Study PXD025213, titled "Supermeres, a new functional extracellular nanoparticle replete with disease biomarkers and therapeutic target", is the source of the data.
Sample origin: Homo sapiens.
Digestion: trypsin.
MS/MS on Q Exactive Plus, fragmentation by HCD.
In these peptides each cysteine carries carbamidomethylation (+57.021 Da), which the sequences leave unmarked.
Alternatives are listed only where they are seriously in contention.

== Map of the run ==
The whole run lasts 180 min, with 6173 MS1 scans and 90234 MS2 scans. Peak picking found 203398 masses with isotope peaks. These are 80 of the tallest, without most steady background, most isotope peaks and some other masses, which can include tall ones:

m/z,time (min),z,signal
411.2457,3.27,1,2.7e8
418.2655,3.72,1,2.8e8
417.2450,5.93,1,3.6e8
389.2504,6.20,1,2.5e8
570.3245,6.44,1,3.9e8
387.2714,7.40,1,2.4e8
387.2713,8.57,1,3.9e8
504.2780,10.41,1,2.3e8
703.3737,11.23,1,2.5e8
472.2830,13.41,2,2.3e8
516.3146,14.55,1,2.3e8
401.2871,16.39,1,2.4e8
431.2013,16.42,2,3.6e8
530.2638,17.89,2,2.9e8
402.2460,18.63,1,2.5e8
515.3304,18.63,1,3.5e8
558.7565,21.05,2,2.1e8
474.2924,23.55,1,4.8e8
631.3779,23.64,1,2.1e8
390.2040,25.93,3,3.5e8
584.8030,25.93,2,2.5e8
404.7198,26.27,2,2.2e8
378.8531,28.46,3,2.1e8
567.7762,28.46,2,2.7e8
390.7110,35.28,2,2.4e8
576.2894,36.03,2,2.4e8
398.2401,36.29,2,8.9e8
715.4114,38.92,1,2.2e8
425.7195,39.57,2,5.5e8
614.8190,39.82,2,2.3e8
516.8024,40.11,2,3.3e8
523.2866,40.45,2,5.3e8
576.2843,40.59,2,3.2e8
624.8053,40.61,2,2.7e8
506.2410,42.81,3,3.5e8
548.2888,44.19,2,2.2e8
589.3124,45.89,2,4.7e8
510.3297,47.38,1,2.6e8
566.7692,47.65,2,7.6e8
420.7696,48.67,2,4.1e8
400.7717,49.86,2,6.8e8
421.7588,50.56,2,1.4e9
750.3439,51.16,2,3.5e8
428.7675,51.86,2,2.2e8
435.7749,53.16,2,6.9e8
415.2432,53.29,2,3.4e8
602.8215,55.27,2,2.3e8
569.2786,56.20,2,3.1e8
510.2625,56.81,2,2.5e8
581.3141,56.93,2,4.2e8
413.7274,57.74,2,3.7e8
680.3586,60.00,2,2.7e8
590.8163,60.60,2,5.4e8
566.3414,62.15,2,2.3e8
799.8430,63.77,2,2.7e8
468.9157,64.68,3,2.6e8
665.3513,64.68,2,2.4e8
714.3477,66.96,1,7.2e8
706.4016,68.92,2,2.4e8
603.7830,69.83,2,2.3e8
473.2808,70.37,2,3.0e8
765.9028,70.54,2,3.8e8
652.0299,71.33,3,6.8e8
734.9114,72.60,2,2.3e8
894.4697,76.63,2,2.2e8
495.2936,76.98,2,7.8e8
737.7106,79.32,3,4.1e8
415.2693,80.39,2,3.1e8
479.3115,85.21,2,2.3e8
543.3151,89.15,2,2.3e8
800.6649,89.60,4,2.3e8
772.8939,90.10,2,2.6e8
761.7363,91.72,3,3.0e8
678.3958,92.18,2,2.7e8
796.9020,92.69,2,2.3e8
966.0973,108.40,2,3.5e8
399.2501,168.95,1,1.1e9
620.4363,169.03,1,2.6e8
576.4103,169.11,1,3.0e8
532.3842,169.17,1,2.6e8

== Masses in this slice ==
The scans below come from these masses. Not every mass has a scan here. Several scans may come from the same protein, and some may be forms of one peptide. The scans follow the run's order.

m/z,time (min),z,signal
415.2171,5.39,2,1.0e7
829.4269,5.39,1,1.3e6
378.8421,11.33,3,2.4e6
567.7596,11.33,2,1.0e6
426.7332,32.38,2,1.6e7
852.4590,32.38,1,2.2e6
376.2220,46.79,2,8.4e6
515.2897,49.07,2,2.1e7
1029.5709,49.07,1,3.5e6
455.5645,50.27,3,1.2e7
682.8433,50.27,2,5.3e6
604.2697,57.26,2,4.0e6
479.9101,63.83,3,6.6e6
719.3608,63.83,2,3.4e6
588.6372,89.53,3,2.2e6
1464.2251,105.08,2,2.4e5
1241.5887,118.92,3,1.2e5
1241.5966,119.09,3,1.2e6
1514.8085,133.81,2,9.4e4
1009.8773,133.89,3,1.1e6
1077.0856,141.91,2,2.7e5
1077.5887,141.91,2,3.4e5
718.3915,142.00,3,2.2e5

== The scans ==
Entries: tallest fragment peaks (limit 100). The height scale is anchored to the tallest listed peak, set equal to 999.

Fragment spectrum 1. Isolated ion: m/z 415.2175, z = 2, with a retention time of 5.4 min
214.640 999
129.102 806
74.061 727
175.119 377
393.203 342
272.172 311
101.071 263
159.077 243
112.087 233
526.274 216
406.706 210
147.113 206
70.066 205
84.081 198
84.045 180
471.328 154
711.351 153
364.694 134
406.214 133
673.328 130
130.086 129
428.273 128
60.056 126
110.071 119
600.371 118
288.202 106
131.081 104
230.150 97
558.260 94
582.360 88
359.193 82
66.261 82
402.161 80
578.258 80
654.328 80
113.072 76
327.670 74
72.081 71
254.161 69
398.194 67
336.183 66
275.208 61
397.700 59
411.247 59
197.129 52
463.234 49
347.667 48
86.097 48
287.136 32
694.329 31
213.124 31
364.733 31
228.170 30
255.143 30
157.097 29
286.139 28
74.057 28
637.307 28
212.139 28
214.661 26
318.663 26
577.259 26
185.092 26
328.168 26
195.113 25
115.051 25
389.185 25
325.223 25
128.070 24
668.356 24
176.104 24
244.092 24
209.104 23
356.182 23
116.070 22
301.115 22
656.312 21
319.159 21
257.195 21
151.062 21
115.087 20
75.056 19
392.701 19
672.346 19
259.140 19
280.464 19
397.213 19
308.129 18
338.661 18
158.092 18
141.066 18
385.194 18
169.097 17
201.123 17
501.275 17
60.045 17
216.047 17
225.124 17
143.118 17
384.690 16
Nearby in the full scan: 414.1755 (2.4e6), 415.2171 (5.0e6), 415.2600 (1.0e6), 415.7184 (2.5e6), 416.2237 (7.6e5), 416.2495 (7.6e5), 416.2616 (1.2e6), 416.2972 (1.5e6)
Rank 1: TGQDRPR (0.99)
From: von Willebrand factor A domain-containing protein 2 (VWA2, Q5GFL6)
Peaks accounted for: y1 = 175.12, y2 = 272.17, y3 = 428.27, y5(2+) = 336.18, y6(2+) = 364.69, b2 = 159.08, b3 = 287.14, b4 = 402.16, b5 = 558.26, y1-NH3 = 158.09, y2-H2O = 254.16, y2-NH3 = 255.14, y3-NH3 = 411.25, y4-NH3 = 526.27, y5-NH3 = 654.33, y5-NH3(2+) = 327.67, y6-NH3 = 711.35, y6-NH3(2+) = 356.18, b2-H2O = 141.07, b6-H2O = 637.31, b6-H2O(2+) = 319.16, a1 = 74.06, a2 = 131.08, a3 = 259.14, precursor-H2O(2+) = 406.21, precursor-NH3(2+) = 406.71, int. GQD = 301.12, immonium P = 70.07, immonium Q-NH3 = 84.05, immonium Q = 101.07, immonium R-NH3 = 112.09

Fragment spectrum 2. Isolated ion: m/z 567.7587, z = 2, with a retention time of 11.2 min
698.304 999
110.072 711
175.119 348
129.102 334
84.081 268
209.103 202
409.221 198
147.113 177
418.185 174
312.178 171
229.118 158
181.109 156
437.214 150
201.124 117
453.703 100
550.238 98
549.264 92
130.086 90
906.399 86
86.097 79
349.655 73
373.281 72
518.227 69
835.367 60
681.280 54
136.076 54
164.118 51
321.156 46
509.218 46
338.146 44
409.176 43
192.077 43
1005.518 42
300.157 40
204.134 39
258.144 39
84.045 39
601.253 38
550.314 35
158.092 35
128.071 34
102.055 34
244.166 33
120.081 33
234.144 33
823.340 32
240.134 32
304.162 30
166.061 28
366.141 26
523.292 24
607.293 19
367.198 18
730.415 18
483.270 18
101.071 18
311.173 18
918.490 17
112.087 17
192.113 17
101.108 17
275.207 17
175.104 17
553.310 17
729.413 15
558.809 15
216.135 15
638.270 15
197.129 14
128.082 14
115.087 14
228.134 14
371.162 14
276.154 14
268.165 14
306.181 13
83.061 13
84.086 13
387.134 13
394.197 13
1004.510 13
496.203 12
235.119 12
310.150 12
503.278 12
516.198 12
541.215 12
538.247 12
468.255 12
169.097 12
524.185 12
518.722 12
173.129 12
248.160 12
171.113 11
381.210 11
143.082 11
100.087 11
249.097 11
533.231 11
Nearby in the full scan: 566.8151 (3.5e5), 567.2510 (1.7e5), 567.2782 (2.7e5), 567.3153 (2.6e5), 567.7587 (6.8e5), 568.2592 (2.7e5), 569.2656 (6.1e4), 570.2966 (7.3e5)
Rank 1: VEAHPCEHR (0.99)
From: von Willebrand factor A domain-containing protein 2 (VWA2, Q5GFL6)
Peaks accounted for: y1 = 175.12, y2 = 312.18, y4 = 601.25, y5 = 698.30, y5(2+) = 349.66, y6 = 835.37, y6(2+) = 418.19, y7 = 906.40, y7(2+) = 453.70, y8(2+) = 518.23, b2 = 229.12, b3 = 300.16, b4 = 437.21, b7 = 823.34, y1-NH3 = 158.09, y5-NH3 = 681.28, y6-H2O(2+) = 409.18, y8-H2O(2+) = 509.22, a2 = 201.12, a4 = 409.22, int. AH-CO = 181.11, int. AH = 209.10, int. HP = 235.12, int. EAH = 338.15, int. PCE = 387.13, immonium E-H2O = 84.05, immonium E = 102.06, immonium H = 110.07, immonium R-NH3 = 112.09

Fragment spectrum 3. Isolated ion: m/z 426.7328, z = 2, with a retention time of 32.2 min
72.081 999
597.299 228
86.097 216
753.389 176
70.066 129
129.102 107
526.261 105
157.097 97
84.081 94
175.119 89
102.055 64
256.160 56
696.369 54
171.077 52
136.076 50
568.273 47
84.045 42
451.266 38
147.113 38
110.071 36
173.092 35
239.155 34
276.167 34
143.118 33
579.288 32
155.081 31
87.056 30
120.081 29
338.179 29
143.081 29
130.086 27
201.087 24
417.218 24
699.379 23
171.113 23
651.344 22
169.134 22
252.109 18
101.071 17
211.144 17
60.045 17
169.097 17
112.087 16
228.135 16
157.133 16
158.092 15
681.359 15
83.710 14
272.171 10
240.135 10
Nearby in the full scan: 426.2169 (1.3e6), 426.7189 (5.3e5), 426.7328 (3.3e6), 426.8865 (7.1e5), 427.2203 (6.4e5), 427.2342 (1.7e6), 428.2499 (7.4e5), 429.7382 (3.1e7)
Rank 1: VGVATYSR (0.99)
From: von Willebrand factor A domain-containing protein 2 (VWA2, Q5GFL6)
Peaks accounted for: y1 = 175.12, y4 = 526.26, y5 = 597.30, y6 = 696.37, y7 = 753.39, b2 = 157.10, y1-NH3 = 158.09, y5-H2O = 579.29, a2 = 129.10, int. VA-CO = 143.12, int. AT-H2O = 155.08, int. VA = 171.11, int. AT = 173.09, int. GVA = 228.14, immonium S = 60.05, immonium V = 72.08, immonium R-NH3 = 112.09, immonium Y = 136.08

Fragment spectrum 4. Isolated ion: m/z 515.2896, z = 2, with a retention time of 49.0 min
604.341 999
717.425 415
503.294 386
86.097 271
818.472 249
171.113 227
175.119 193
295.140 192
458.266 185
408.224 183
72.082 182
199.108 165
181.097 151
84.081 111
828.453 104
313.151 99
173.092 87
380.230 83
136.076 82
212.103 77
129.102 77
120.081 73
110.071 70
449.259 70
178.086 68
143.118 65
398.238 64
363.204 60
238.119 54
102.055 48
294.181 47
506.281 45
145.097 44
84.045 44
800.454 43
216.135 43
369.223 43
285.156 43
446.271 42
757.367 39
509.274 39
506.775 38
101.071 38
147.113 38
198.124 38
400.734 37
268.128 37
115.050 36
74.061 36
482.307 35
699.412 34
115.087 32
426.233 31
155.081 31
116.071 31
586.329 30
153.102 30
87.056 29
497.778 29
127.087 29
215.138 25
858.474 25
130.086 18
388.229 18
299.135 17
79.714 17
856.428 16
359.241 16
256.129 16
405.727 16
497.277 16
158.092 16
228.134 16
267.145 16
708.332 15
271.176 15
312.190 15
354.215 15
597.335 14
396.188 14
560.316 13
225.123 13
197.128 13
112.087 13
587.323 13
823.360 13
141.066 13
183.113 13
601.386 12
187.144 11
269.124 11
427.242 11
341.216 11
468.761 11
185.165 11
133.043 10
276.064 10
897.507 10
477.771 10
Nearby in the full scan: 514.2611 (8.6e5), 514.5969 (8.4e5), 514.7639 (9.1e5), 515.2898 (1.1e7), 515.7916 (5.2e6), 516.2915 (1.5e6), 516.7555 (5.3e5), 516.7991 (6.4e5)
Rank 1: GGPTLTGSALR (0.99)
From: von Willebrand factor A domain-containing protein 2 (VWA2, Q5GFL6)
Peaks accounted for: y1 = 175.12, y3 = 359.24, y4 = 446.27, y5 = 503.29, y6 = 604.34, y7 = 717.43, y8 = 818.47, y9(2+) = 458.27, b2 = 115.05, b3 = 212.10, b4 = 313.15, b5 = 426.23, y1-NH3 = 158.09, y2-NH3 = 271.18, y6-H2O = 586.33, y7-H2O = 699.41, y8-H2O = 800.45, y8-H2O(2+) = 400.73, y9-H2O = 897.51, y9-H2O(2+) = 449.26, y10-H2O(2+) = 477.77, b4-H2O = 295.14, b5-H2O = 408.22, b6-H2O = 509.27, a2 = 87.06, a4 = 285.16, a5 = 398.24, precursor-H2O(2+) = 506.28, precursor-NH3(2+) = 506.78, int. GP-CO = 127.09, int. GP = 155.08, int. PT-CO = 171.11, int. PT-H2O = 181.10, int. TL-CO = 187.14, int. TL-H2O = 197.13, int. PT = 199.11, int. TL = 215.14, int. GPT-H2O = 238.12, int. GPT = 256.13, int. PTL-H2O = 294.18, int. PTL = 312.19, immonium T = 74.06, immonium L/I = 86.10, immonium R-NH3 = 112.09
Probable co-eluting peptide: TAVCDIPPR (2+, m/z 514.77): b2 = 173.09, y3 = 369.22, y4 = 482.31, y5 = 597.34, y6 = 757.37

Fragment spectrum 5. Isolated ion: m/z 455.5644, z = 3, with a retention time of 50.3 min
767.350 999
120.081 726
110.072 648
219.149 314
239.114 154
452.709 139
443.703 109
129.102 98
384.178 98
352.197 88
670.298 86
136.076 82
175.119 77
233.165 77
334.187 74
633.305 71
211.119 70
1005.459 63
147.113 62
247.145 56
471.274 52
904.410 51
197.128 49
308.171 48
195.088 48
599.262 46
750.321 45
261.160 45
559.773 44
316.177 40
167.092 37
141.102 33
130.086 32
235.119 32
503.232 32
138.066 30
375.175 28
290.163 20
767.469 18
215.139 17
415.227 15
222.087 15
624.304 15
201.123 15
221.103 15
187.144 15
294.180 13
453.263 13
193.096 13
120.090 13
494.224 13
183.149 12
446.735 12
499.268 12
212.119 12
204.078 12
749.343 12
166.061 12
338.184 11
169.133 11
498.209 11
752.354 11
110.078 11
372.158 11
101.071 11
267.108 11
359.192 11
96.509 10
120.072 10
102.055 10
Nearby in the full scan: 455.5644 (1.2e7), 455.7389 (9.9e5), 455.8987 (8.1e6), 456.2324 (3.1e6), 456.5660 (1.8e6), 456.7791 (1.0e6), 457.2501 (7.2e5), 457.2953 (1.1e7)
Rank 1: VFLTHPATCYR (0.99)
From: von Willebrand factor A domain-containing protein 2 (VWA2, Q5GFL6)
Peaks accounted for: y1 = 175.12, y2 = 338.18, y3 = 498.21, y4 = 599.26, y5 = 670.30, y6 = 767.35, y6(2+) = 384.18, y7 = 904.41, y7(2+) = 452.71, y8 = 1005.46, y8(2+) = 503.23, y9(2+) = 559.77, y10(2+) = 633.31, b2 = 247.15, y6-H2O = 749.34, y6-NH3 = 750.32, y6-H2O(2+) = 375.18, y7-H2O(2+) = 443.70, y8-H2O(2+) = 494.22, y10-H2O(2+) = 624.30, a2 = 219.15, int. LT-CO = 187.14, int. LT-H2O = 197.13, int. TH-CO = 211.12, int. LT = 215.14, int. TH-H2O = 221.10, int. FL-CO = 233.17, int. HP = 235.12, int. TH = 239.11, int. FL = 261.16, int. LTH-H2O = 334.19, int. LTH = 352.20, int. FLTH = 499.27, immonium H = 110.07, immonium F = 120.08, immonium Y = 136.08

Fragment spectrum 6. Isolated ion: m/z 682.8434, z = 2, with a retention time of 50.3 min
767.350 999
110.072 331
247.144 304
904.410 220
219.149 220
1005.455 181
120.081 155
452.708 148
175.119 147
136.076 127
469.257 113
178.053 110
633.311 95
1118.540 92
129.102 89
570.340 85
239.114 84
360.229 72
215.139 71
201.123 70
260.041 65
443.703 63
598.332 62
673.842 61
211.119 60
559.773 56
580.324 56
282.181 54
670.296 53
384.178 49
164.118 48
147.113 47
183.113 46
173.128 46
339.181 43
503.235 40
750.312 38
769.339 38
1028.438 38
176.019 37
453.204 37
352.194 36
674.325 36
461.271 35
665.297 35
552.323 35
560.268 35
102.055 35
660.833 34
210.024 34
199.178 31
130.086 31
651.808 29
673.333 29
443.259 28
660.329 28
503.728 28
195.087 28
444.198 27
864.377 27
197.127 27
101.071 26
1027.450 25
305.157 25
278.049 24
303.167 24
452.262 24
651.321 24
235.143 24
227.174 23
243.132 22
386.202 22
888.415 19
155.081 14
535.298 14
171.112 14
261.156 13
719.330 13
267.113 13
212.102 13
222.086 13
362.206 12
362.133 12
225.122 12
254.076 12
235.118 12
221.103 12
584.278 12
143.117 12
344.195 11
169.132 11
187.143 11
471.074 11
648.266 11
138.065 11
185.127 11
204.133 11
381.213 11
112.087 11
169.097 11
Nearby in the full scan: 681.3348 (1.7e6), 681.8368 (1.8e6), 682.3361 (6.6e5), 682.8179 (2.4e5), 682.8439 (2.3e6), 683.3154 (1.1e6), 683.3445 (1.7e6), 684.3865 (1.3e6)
The same neutral mass as scan 5, at another charge and at about the same time. Recurring here: that scan's y6, y6(2+), y7, y7(2+), y8, y8(2+), y9(2+) and y10(2+).
Rank 1: VFLTHPATCYR (0.99)
From: von Willebrand factor A domain-containing protein 2 (VWA2, Q5GFL6)
Peaks accounted for: y1 = 175.12, y5 = 670.30, y6 = 767.35, y6(2+) = 384.18, y7 = 904.41, y7(2+) = 452.71, y8 = 1005.46, y8(2+) = 503.24, y9 = 1118.54, y9(2+) = 559.77, y10(2+) = 633.31, b2 = 247.14, b3 = 360.23, b4 = 461.27, b5 = 598.33, y7-H2O(2+) = 443.70, y7-NH3(2+) = 444.20, b5-H2O = 580.32, a2 = 219.15, a5 = 570.34, precursor-H2O(2+) = 673.84, precursor-NH3(2+) = 674.33, int. PA = 169.10, int. LT-CO = 187.14, int. LT-H2O = 197.13, int. TH-CO = 211.12, int. LT = 215.14, int. TH-H2O = 221.10, int. HP = 235.12, int. TH = 239.11, int. FLT-H2O = 344.20, int. FLT = 362.21, immonium H = 110.07, immonium R-NH3 = 112.09, immonium F = 120.08, immonium Y = 136.08

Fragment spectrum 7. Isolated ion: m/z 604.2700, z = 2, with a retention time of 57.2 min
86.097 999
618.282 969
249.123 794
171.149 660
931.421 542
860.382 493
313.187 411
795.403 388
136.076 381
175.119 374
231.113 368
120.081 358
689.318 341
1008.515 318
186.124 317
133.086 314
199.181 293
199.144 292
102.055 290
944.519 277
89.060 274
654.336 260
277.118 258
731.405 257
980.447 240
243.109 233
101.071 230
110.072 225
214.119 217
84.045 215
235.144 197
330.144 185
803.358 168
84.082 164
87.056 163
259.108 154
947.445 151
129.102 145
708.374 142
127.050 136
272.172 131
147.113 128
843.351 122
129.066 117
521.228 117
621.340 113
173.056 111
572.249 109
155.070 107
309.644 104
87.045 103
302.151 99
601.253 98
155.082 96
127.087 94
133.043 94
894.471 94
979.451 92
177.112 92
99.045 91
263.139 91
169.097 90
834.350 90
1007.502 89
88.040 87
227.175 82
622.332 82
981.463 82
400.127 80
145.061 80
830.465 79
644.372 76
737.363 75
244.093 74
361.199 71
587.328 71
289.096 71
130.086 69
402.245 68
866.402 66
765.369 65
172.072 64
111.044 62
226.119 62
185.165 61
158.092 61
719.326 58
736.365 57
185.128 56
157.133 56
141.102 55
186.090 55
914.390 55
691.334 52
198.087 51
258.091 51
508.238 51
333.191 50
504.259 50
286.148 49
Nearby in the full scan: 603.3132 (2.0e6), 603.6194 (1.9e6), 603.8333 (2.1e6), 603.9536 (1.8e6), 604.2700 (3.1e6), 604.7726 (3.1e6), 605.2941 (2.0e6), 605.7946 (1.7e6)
Rank 1: EFAGNAPCWR (0.99)
From: von Willebrand factor A domain-containing protein 2 (VWA2, Q5GFL6)
Peaks accounted for: y1 = 175.12, y2 = 361.20, y3 = 521.23, y4 = 618.28, y5 = 689.32, y6 = 803.36, y7 = 860.38, y8 = 931.42, b2 = 277.12, y1-NH3 = 158.09, y4-NH3 = 601.25, y7-NH3 = 843.35, y8-NH3 = 914.39, b2-H2O = 259.11, b3-H2O = 330.14, b6-H2O = 572.25, a1 = 102.06, a2 = 249.12, int. AGN = 243.11, immonium E-H2O = 84.05, immonium N = 87.06, immonium F = 120.08, immonium C(cam) = 133.04
Probable co-eluting peptide: VVNVSSIM[Oxidation]SVR (2+, m/z 603.83): b2 = 199.14, b3 = 313.19, y5 = 621.34, y6 = 708.37, y7 = 795.40, y8 = 894.47, y9 = 1008.52

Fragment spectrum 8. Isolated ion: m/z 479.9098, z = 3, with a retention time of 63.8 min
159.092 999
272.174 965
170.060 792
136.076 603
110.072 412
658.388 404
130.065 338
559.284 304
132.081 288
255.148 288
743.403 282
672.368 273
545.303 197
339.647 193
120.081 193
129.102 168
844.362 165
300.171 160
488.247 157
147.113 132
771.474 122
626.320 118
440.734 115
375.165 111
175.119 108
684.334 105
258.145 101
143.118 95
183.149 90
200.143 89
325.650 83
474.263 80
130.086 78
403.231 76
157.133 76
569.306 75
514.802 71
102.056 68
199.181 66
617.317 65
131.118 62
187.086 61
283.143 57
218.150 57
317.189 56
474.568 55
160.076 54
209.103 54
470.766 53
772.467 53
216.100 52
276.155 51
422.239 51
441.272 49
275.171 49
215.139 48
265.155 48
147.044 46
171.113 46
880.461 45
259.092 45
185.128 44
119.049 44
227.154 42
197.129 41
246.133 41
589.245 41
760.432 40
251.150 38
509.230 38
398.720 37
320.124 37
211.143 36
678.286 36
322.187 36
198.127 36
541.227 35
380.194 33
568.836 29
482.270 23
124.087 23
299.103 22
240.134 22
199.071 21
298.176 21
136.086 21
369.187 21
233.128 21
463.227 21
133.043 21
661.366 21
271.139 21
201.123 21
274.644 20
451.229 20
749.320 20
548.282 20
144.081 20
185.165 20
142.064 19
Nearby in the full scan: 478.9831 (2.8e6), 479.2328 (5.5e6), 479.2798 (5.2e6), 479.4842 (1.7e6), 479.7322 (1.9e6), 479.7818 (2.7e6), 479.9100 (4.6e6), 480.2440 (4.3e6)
Rank 1: WEELHALASEPR (0.99)
From: von Willebrand factor A domain-containing protein 2 (VWA2, Q5GFL6)
Peaks accounted for: y1 = 175.12, y2 = 272.17, y4 = 488.25, y5 = 559.28, y6 = 672.37, y7 = 743.40, y8 = 880.46, y8(2+) = 440.73, y11(2+) = 626.32, y2-NH3 = 255.15, y5-H2O(2+) = 271.14, y11-H2O(2+) = 617.32, int. LHA = 322.19, int. ELH = 380.19, int. ELHA = 451.23, immonium E = 102.06, immonium H = 110.07, immonium W = 159.09

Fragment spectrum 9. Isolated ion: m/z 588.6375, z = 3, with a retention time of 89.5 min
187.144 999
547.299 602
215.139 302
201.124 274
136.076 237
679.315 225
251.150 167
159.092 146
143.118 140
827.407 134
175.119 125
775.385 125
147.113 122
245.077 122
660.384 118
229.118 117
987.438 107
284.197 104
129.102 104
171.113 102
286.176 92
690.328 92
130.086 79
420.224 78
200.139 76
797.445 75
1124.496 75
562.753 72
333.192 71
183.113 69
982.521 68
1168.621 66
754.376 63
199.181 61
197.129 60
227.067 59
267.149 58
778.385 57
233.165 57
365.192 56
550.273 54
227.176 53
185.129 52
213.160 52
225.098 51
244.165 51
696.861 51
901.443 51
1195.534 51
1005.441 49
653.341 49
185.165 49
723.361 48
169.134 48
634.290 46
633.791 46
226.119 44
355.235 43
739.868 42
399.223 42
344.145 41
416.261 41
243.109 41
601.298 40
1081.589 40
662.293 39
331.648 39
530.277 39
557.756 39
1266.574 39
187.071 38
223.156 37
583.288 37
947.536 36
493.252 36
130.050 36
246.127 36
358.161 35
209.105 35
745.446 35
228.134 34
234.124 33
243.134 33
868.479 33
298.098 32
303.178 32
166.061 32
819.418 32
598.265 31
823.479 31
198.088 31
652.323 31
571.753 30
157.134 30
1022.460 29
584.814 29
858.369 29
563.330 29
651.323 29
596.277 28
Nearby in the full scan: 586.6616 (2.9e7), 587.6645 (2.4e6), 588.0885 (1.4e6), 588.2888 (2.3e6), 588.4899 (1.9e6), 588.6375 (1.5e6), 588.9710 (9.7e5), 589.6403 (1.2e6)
Rank 1: TLAVLAAHCPFYSWK (0.99)
From: von Willebrand factor A domain-containing protein 2 (VWA2, Q5GFL6)
Peaks accounted for: y1 = 147.11, y2 = 333.19, y3 = 420.22, y4 = 583.29, y6 = 827.41, y7 = 987.44, y8 = 1124.50, y8(2+) = 562.75, y9 = 1195.53, y10 = 1266.57, y10(2+) = 633.79, y11(2+) = 690.33, y12(2+) = 739.87, y13(2+) = 775.39, b2 = 215.14, b3 = 286.18, y1-H2O = 129.10, y1-NH3 = 130.09, b2-H2O = 197.13, a2 = 187.14, int. LAV = 284.20, int. AVLA = 355.24, immonium Y = 136.08, immonium W = 159.09, y10(2+)+i = 634.29

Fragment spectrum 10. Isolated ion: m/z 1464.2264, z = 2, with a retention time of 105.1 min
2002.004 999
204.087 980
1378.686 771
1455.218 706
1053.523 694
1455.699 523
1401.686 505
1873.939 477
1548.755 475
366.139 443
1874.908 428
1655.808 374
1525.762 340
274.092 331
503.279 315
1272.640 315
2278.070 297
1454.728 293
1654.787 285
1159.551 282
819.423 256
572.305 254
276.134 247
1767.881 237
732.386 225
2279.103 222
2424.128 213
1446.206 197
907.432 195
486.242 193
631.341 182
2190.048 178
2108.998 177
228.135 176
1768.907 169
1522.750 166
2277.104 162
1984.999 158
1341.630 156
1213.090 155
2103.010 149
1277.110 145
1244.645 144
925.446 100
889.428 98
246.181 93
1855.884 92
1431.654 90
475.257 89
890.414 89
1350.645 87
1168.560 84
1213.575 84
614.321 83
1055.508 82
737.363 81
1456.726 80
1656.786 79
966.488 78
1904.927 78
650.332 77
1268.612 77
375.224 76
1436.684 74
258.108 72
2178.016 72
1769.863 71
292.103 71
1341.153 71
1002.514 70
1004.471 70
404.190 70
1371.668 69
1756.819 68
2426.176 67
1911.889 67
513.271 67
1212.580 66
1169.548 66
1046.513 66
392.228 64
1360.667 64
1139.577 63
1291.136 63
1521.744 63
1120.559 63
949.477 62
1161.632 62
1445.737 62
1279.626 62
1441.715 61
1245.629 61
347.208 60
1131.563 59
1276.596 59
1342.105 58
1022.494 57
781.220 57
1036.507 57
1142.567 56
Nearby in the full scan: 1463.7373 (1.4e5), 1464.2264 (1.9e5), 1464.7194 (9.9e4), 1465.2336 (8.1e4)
Rank 1: VGAFQFSSTPHLEFPLDSFSTQQEVK via the M+1 peak (0.99)
From: von Willebrand factor A domain-containing protein 2 (VWA2, Q5GFL6)
Peaks accounted for: y2 = 246.18, y3 = 375.22, y4 = 503.28, y5 = 631.34, y6 = 732.39, y7 = 819.42, y8 = 966.49, y9 = 1053.52, y10 = 1168.56, y12 = 1378.69, y13 = 1525.76, y14 = 1654.79, y15 = 1767.88, y16 = 1904.93, y17 = 2002.00, y18 = 2103.01, y19 = 2190.05, y20 = 2277.10, b3 = 228.14, b6 = 650.33, b7 = 737.36, b9 = 925.45, b10 = 1022.49, b11 = 1159.55, b12 = 1272.64, b13 = 1401.69, b14 = 1548.76, b17 = 1873.94, b22 = 2424.13, b22(2+) = 1212.58, b23(2+) = 1276.60, b24(2+) = 1341.15, y5-NH3 = 614.32, y8-NH3 = 949.48, y9-NH3 = 1036.51, y12-H2O = 1360.67, y17-NH3 = 1985.00, y23-NH3(2+) = 1341.63, b5-NH3 = 486.24, b9-H2O = 907.43, b10-H2O = 1004.47, b17-H2O = 1855.88, b20-NH3 = 2178.02, b21-H2O = 2278.07, b21-NH3 = 2279.10, a11 = 1131.56, a12 = 1244.65, precursor-H2O(2+) = 1454.73, precursor-NH3(2+) = 1455.22, int. QE = 258.11, int. FQ = 276.13, int. GAFQ = 404.19, b22(2+)+i = 1213.09

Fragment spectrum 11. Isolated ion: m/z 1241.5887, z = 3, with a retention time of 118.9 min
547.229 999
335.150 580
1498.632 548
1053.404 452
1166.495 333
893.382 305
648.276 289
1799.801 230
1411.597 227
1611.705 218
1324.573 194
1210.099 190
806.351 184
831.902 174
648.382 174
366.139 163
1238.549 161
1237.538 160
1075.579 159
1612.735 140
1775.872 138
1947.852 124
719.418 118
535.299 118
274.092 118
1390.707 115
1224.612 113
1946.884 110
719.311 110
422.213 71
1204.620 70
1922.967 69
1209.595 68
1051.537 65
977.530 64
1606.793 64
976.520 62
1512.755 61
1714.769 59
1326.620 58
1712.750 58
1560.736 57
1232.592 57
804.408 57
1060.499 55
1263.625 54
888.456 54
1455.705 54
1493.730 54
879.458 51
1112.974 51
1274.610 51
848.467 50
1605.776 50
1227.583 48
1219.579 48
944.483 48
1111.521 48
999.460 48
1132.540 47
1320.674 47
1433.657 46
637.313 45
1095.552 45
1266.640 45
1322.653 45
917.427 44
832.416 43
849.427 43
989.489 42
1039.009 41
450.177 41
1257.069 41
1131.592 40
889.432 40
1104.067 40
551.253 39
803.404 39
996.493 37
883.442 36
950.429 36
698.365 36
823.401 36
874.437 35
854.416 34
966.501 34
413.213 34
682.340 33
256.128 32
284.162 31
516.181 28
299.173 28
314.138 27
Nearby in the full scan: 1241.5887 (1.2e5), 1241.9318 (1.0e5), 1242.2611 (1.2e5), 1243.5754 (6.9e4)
Rank 1: GQHVLLAEQVEDATNGLFSTLSSSAICSSATPDCR via the M+1 peak (0.99)
From: von Willebrand factor A domain-containing protein 2 (VWA2, Q5GFL6)
Peaks accounted for: y2 = 335.15, y3 = 450.18, y4 = 547.23, y5 = 648.28, y6 = 719.31, y7 = 806.35, y8 = 893.38, y9 = 1053.40, y10 = 1166.50, y11 = 1237.54, y12 = 1324.57, y13 = 1411.60, y14 = 1498.63, y15 = 1611.71, y16 = 1712.75, y17 = 1799.80, y18 = 1946.88, b4 = 422.21, b5 = 535.30, b6 = 648.38, b7 = 719.42, b8 = 848.47, b9 = 976.52, b10 = 1075.58, b11 = 1204.62, b13 = 1390.71, b15 = 1605.78, b15(2+) = 803.40, b16(2+) = 831.90, b17 = 1775.87, b17(2+) = 888.46, b18 = 1922.97, b16-NH3(2+) = 823.40, b17-H2O(2+) = 879.46, b19-H2O(2+) = 996.49, b21-NH3(2+) = 1104.07, b29-NH3(2+) = 1493.73, b9+i = 977.53, y11+i = 1238.55

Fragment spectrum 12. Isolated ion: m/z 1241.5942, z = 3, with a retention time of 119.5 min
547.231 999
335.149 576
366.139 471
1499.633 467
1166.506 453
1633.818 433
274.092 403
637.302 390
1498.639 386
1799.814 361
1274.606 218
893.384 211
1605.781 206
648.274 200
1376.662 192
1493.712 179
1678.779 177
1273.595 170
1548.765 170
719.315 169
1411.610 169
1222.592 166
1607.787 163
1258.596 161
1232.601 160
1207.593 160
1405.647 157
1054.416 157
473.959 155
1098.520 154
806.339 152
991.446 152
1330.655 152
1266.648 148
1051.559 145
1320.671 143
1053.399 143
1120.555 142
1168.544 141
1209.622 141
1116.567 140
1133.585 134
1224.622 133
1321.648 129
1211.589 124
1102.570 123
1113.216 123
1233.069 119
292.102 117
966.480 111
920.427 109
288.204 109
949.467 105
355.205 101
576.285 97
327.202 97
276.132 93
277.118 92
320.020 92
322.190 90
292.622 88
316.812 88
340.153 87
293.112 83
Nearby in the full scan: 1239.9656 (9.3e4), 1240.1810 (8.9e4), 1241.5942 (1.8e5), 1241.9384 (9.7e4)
Rank 1: GQHVLLAEQVEDATNGLFSTLSSSAICSSATPDCR via the M+1 peak (0.70); alternatively GQHVLLAEQVEDATN[Deamidated]GLFSTLSSSAICSSATPDCR (0.20)
From: von Willebrand factor A domain-containing protein 2 (VWA2, Q5GFL6)
Peaks accounted for under the best match: y2 = 335.15, y4 = 547.23, y5 = 648.27, y6 = 719.32, y7 = 806.34, y8 = 893.38, y9 = 1053.40, y10 = 1166.51, y13 = 1411.61, y14 = 1498.64, y17 = 1799.81, b15 = 1605.78, b29-NH3(2+) = 1493.71, y14+i = 1499.63

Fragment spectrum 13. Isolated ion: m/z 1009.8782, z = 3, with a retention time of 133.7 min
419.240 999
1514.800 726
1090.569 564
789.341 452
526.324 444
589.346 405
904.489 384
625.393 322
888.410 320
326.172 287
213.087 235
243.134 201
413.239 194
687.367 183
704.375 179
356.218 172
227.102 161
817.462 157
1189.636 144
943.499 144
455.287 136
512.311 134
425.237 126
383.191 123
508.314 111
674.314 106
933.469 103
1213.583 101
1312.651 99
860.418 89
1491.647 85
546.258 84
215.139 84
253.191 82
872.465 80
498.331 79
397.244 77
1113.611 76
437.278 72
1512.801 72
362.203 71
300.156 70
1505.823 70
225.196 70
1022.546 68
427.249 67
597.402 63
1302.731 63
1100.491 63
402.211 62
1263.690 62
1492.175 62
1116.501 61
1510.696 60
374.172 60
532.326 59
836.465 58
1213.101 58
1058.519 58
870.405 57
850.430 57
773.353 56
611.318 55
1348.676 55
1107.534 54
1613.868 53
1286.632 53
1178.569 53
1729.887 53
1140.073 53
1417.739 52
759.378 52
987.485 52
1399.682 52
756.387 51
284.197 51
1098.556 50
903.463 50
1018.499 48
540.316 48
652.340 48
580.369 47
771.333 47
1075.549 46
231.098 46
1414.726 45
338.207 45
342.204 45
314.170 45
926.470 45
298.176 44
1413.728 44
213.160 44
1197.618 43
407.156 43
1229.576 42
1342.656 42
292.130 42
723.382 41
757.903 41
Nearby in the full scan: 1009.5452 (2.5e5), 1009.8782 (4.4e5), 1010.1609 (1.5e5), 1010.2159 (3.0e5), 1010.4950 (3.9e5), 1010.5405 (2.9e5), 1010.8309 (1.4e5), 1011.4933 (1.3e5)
Rank 1: ELLVAVPVGEYQDVPDLVWSLDGIPFR via the M+1 peak (0.99)
From: von Willebrand factor A domain-containing protein 2 (VWA2, Q5GFL6)
Peaks accounted for: y3 = 419.24, y4 = 532.33, y5 = 589.35, y6 = 704.38, y7 = 817.46, y8 = 904.49, y9 = 1090.57, y10 = 1189.64, y11 = 1302.73, y12 = 1417.74, y13 = 1514.80, y13(2+) = 757.90, y14 = 1613.87, b2 = 243.13, b3 = 356.22, b4 = 455.29, b5 = 526.32, b6 = 625.39, b13 = 1413.73, b14 = 1512.80, y3-NH3 = 402.21, b3-H2O = 338.21, b4-H2O = 437.28, b5-H2O = 508.31, a2 = 215.14, a5 = 498.33, a6 = 597.40, int. PD = 213.09, int. LV = 213.16, int. LVA = 284.20, int. YQ = 292.13, int. PDL = 326.17, int. PVGE = 383.19, int. YQD = 407.16, int. VPDL = 425.24, int. PVGEY = 546.26, int. PDLVW = 611.32, int. PVGEYQ = 674.31, b13+i = 1414.73

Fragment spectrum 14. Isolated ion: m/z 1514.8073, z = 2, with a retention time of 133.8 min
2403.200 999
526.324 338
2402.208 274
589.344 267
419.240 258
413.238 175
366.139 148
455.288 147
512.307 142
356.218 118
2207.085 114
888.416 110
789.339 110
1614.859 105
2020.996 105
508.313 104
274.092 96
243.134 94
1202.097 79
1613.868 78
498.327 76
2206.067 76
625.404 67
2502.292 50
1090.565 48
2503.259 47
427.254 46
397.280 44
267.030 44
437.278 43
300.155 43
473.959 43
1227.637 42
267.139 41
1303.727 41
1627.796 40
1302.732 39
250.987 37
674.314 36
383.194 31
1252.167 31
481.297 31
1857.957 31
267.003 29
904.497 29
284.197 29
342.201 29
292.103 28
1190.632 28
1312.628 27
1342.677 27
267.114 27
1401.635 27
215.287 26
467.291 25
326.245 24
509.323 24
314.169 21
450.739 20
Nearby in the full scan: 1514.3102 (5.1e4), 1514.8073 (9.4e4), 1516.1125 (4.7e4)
Rank 1: ELLVAVPVGEYQ[Deamidated]DVPDLVWSLDGIPFR via the M+1 peak (0.90)
From: von Willebrand factor A domain-containing protein 2 (VWA2, Q5GFL6)
Peaks accounted for: y3 = 419.24, y5 = 589.34, y8 = 904.50, y9 = 1090.57, y11 = 1302.73, y14 = 1613.87, y16 = 1857.96, y17 = 2021.00, y19 = 2207.09, y21 = 2403.20, y21(2+) = 1202.10, y22 = 2502.29, b2 = 243.13, b3 = 356.22, b4 = 455.29, b5 = 526.32, b6 = 625.40, b4-H2O = 437.28, b5-H2O = 508.31, a5 = 498.33, int. LVA = 284.20, int. LLV = 326.25, int. PVGE = 383.19, int. LLVA = 397.28, y11+i = 1303.73, y14+i = 1614.86

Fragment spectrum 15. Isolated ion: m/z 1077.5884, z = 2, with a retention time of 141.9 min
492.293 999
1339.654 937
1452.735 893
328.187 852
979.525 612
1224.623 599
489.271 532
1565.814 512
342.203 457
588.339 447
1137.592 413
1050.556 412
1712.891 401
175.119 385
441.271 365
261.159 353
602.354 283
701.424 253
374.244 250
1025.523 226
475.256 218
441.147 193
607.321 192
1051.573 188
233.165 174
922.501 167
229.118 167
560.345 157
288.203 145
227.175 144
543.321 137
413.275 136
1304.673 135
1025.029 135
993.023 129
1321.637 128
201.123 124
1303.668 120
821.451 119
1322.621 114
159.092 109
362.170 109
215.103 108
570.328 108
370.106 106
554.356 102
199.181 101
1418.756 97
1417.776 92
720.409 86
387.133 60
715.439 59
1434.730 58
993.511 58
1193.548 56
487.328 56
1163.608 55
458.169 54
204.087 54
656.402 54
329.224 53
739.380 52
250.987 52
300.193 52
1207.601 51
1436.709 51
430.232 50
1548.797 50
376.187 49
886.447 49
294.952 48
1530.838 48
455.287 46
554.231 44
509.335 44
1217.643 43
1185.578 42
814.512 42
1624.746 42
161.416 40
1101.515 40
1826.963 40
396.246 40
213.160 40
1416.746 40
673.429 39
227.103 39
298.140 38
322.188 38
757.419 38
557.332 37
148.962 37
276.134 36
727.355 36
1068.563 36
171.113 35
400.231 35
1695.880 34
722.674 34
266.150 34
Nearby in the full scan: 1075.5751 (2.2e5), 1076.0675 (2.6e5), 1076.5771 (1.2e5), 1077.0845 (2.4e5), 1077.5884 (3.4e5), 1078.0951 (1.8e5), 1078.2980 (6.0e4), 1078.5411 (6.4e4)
Rank 1: VDLLFLLDSSAGTTLDGFLR via the M+1 peak (0.99)
From: von Willebrand factor A domain-containing protein 2 (VWA2, Q5GFL6)
Peaks accounted for: y1 = 175.12, y2 = 288.20, y4 = 492.29, y5 = 607.32, y6 = 720.41, y7 = 821.45, y8 = 922.50, y9 = 979.53, y10 = 1050.56, y11 = 1137.59, y12 = 1224.62, y13 = 1339.65, y14 = 1452.74, y15 = 1565.81, y16 = 1712.89, b2 = 215.10, b3 = 328.19, b4 = 441.27, b5 = 588.34, b6 = 701.42, b7 = 814.51, y12-NH3 = 1207.60, y13-H2O = 1321.64, y13-NH3 = 1322.62, y14-H2O = 1434.73, y15-NH3 = 1548.80, b5-H2O = 570.33, a3 = 300.19, a4 = 413.28, a5 = 560.35, a6 = 673.43, precursor-NH3(2+) = 1068.56, int. LL-CO = 199.18, int. DL-CO = 201.12, int. LL = 227.18, int. DL = 229.12, int. LF-CO = 233.17, int. LF = 261.16, int. DLL = 342.20, int. LLF = 374.24, int. LLFL = 487.33, int. DLLF = 489.27

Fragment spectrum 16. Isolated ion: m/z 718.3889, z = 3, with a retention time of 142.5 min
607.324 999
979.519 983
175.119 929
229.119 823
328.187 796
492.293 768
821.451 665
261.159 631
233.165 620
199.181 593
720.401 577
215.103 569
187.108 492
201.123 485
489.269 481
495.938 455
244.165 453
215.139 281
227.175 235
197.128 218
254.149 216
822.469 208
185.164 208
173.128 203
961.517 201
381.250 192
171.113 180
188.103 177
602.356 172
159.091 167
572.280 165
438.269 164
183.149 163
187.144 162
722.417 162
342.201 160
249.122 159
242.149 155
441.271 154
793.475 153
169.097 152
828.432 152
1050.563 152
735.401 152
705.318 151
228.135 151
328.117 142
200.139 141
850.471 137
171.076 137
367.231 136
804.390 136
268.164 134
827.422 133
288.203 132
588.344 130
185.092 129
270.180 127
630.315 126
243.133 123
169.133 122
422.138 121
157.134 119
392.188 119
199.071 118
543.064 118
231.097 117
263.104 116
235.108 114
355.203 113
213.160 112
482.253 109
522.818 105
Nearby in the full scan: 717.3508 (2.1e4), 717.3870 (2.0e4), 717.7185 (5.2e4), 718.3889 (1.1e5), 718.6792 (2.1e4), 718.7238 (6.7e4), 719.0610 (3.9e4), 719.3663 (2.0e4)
Rank 1: VDLLFLLDSSAGTTLDGFLR (0.99)
From: von Willebrand factor A domain-containing protein 2 (VWA2, Q5GFL6)
Peaks accounted for: y1 = 175.12, y2 = 288.20, y4 = 492.29, y5 = 607.32, y6 = 720.40, y7 = 821.45, y9 = 979.52, y10 = 1050.56, b2 = 215.10, b3 = 328.19, b4 = 441.27, b5 = 588.34, y9-H2O = 961.52, a2 = 187.11, int. DLL = 342.20, int. DLLF = 489.27

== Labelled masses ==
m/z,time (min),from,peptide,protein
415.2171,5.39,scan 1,TGQDRPR,VWA2
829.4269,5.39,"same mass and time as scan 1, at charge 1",TGQDRPR,VWA2
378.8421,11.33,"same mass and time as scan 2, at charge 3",VEAHPCEHR,VWA2
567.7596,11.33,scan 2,VEAHPCEHR,VWA2
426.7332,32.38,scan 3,VGVATYSR,VWA2
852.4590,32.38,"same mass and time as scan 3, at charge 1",VGVATYSR,VWA2
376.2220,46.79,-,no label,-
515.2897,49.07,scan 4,GGPTLTGSALR,VWA2
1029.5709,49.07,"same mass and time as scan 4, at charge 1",GGPTLTGSALR,VWA2
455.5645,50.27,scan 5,VFLTHPATCYR,VWA2
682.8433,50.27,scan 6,VFLTHPATCYR,VWA2
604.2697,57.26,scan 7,EFAGNAPCWR,VWA2
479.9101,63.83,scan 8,WEELHALASEPR,VWA2
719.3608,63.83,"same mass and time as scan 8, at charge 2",WEELHALASEPR,VWA2
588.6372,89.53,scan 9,TLAVLAAHCPFYSWK,VWA2
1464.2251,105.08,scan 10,VGAFQFSSTPHLEFPLDSFSTQQEVK via the M+1 peak,VWA2
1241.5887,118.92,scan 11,GQHVLLAEQVEDATNGLFSTLSSSAICSSATPDCR via the M+1 peak,VWA2
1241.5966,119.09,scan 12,GQHVLLAEQVEDATNGLFSTLSSSAICSSATPDCR via the M+1 peak (uncertain),VWA2
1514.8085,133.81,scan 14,ELLVAVPVGEYQ[Deamidated]DVPDLVWSLDGIPFR via the M+1 peak,VWA2
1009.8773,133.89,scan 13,ELLVAVPVGEYQDVPDLVWSLDGIPFR via the M+1 peak,VWA2
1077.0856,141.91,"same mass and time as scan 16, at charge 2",VDLLFLLDSSAGTTLDGFLR,VWA2
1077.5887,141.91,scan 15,VDLLFLLDSSAGTTLDGFLR via the M+1 peak,VWA2
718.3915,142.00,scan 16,VDLLFLLDSSAGTTLDGFLR,VWA2

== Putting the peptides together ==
- Scans 1, 2, 3, 4, 5, 6, 7, 8, 9, 10, 11, 12, 13, 14, 15 and 16: 12 peptides of von Willebrand factor A domain-containing protein 2 (VWA2, Q5GFL6). These scans cover residues 90-115, 190-245, 252-261, 266-280, 282-292, 342-361, 382-427 and 440-446 of its 755 residues.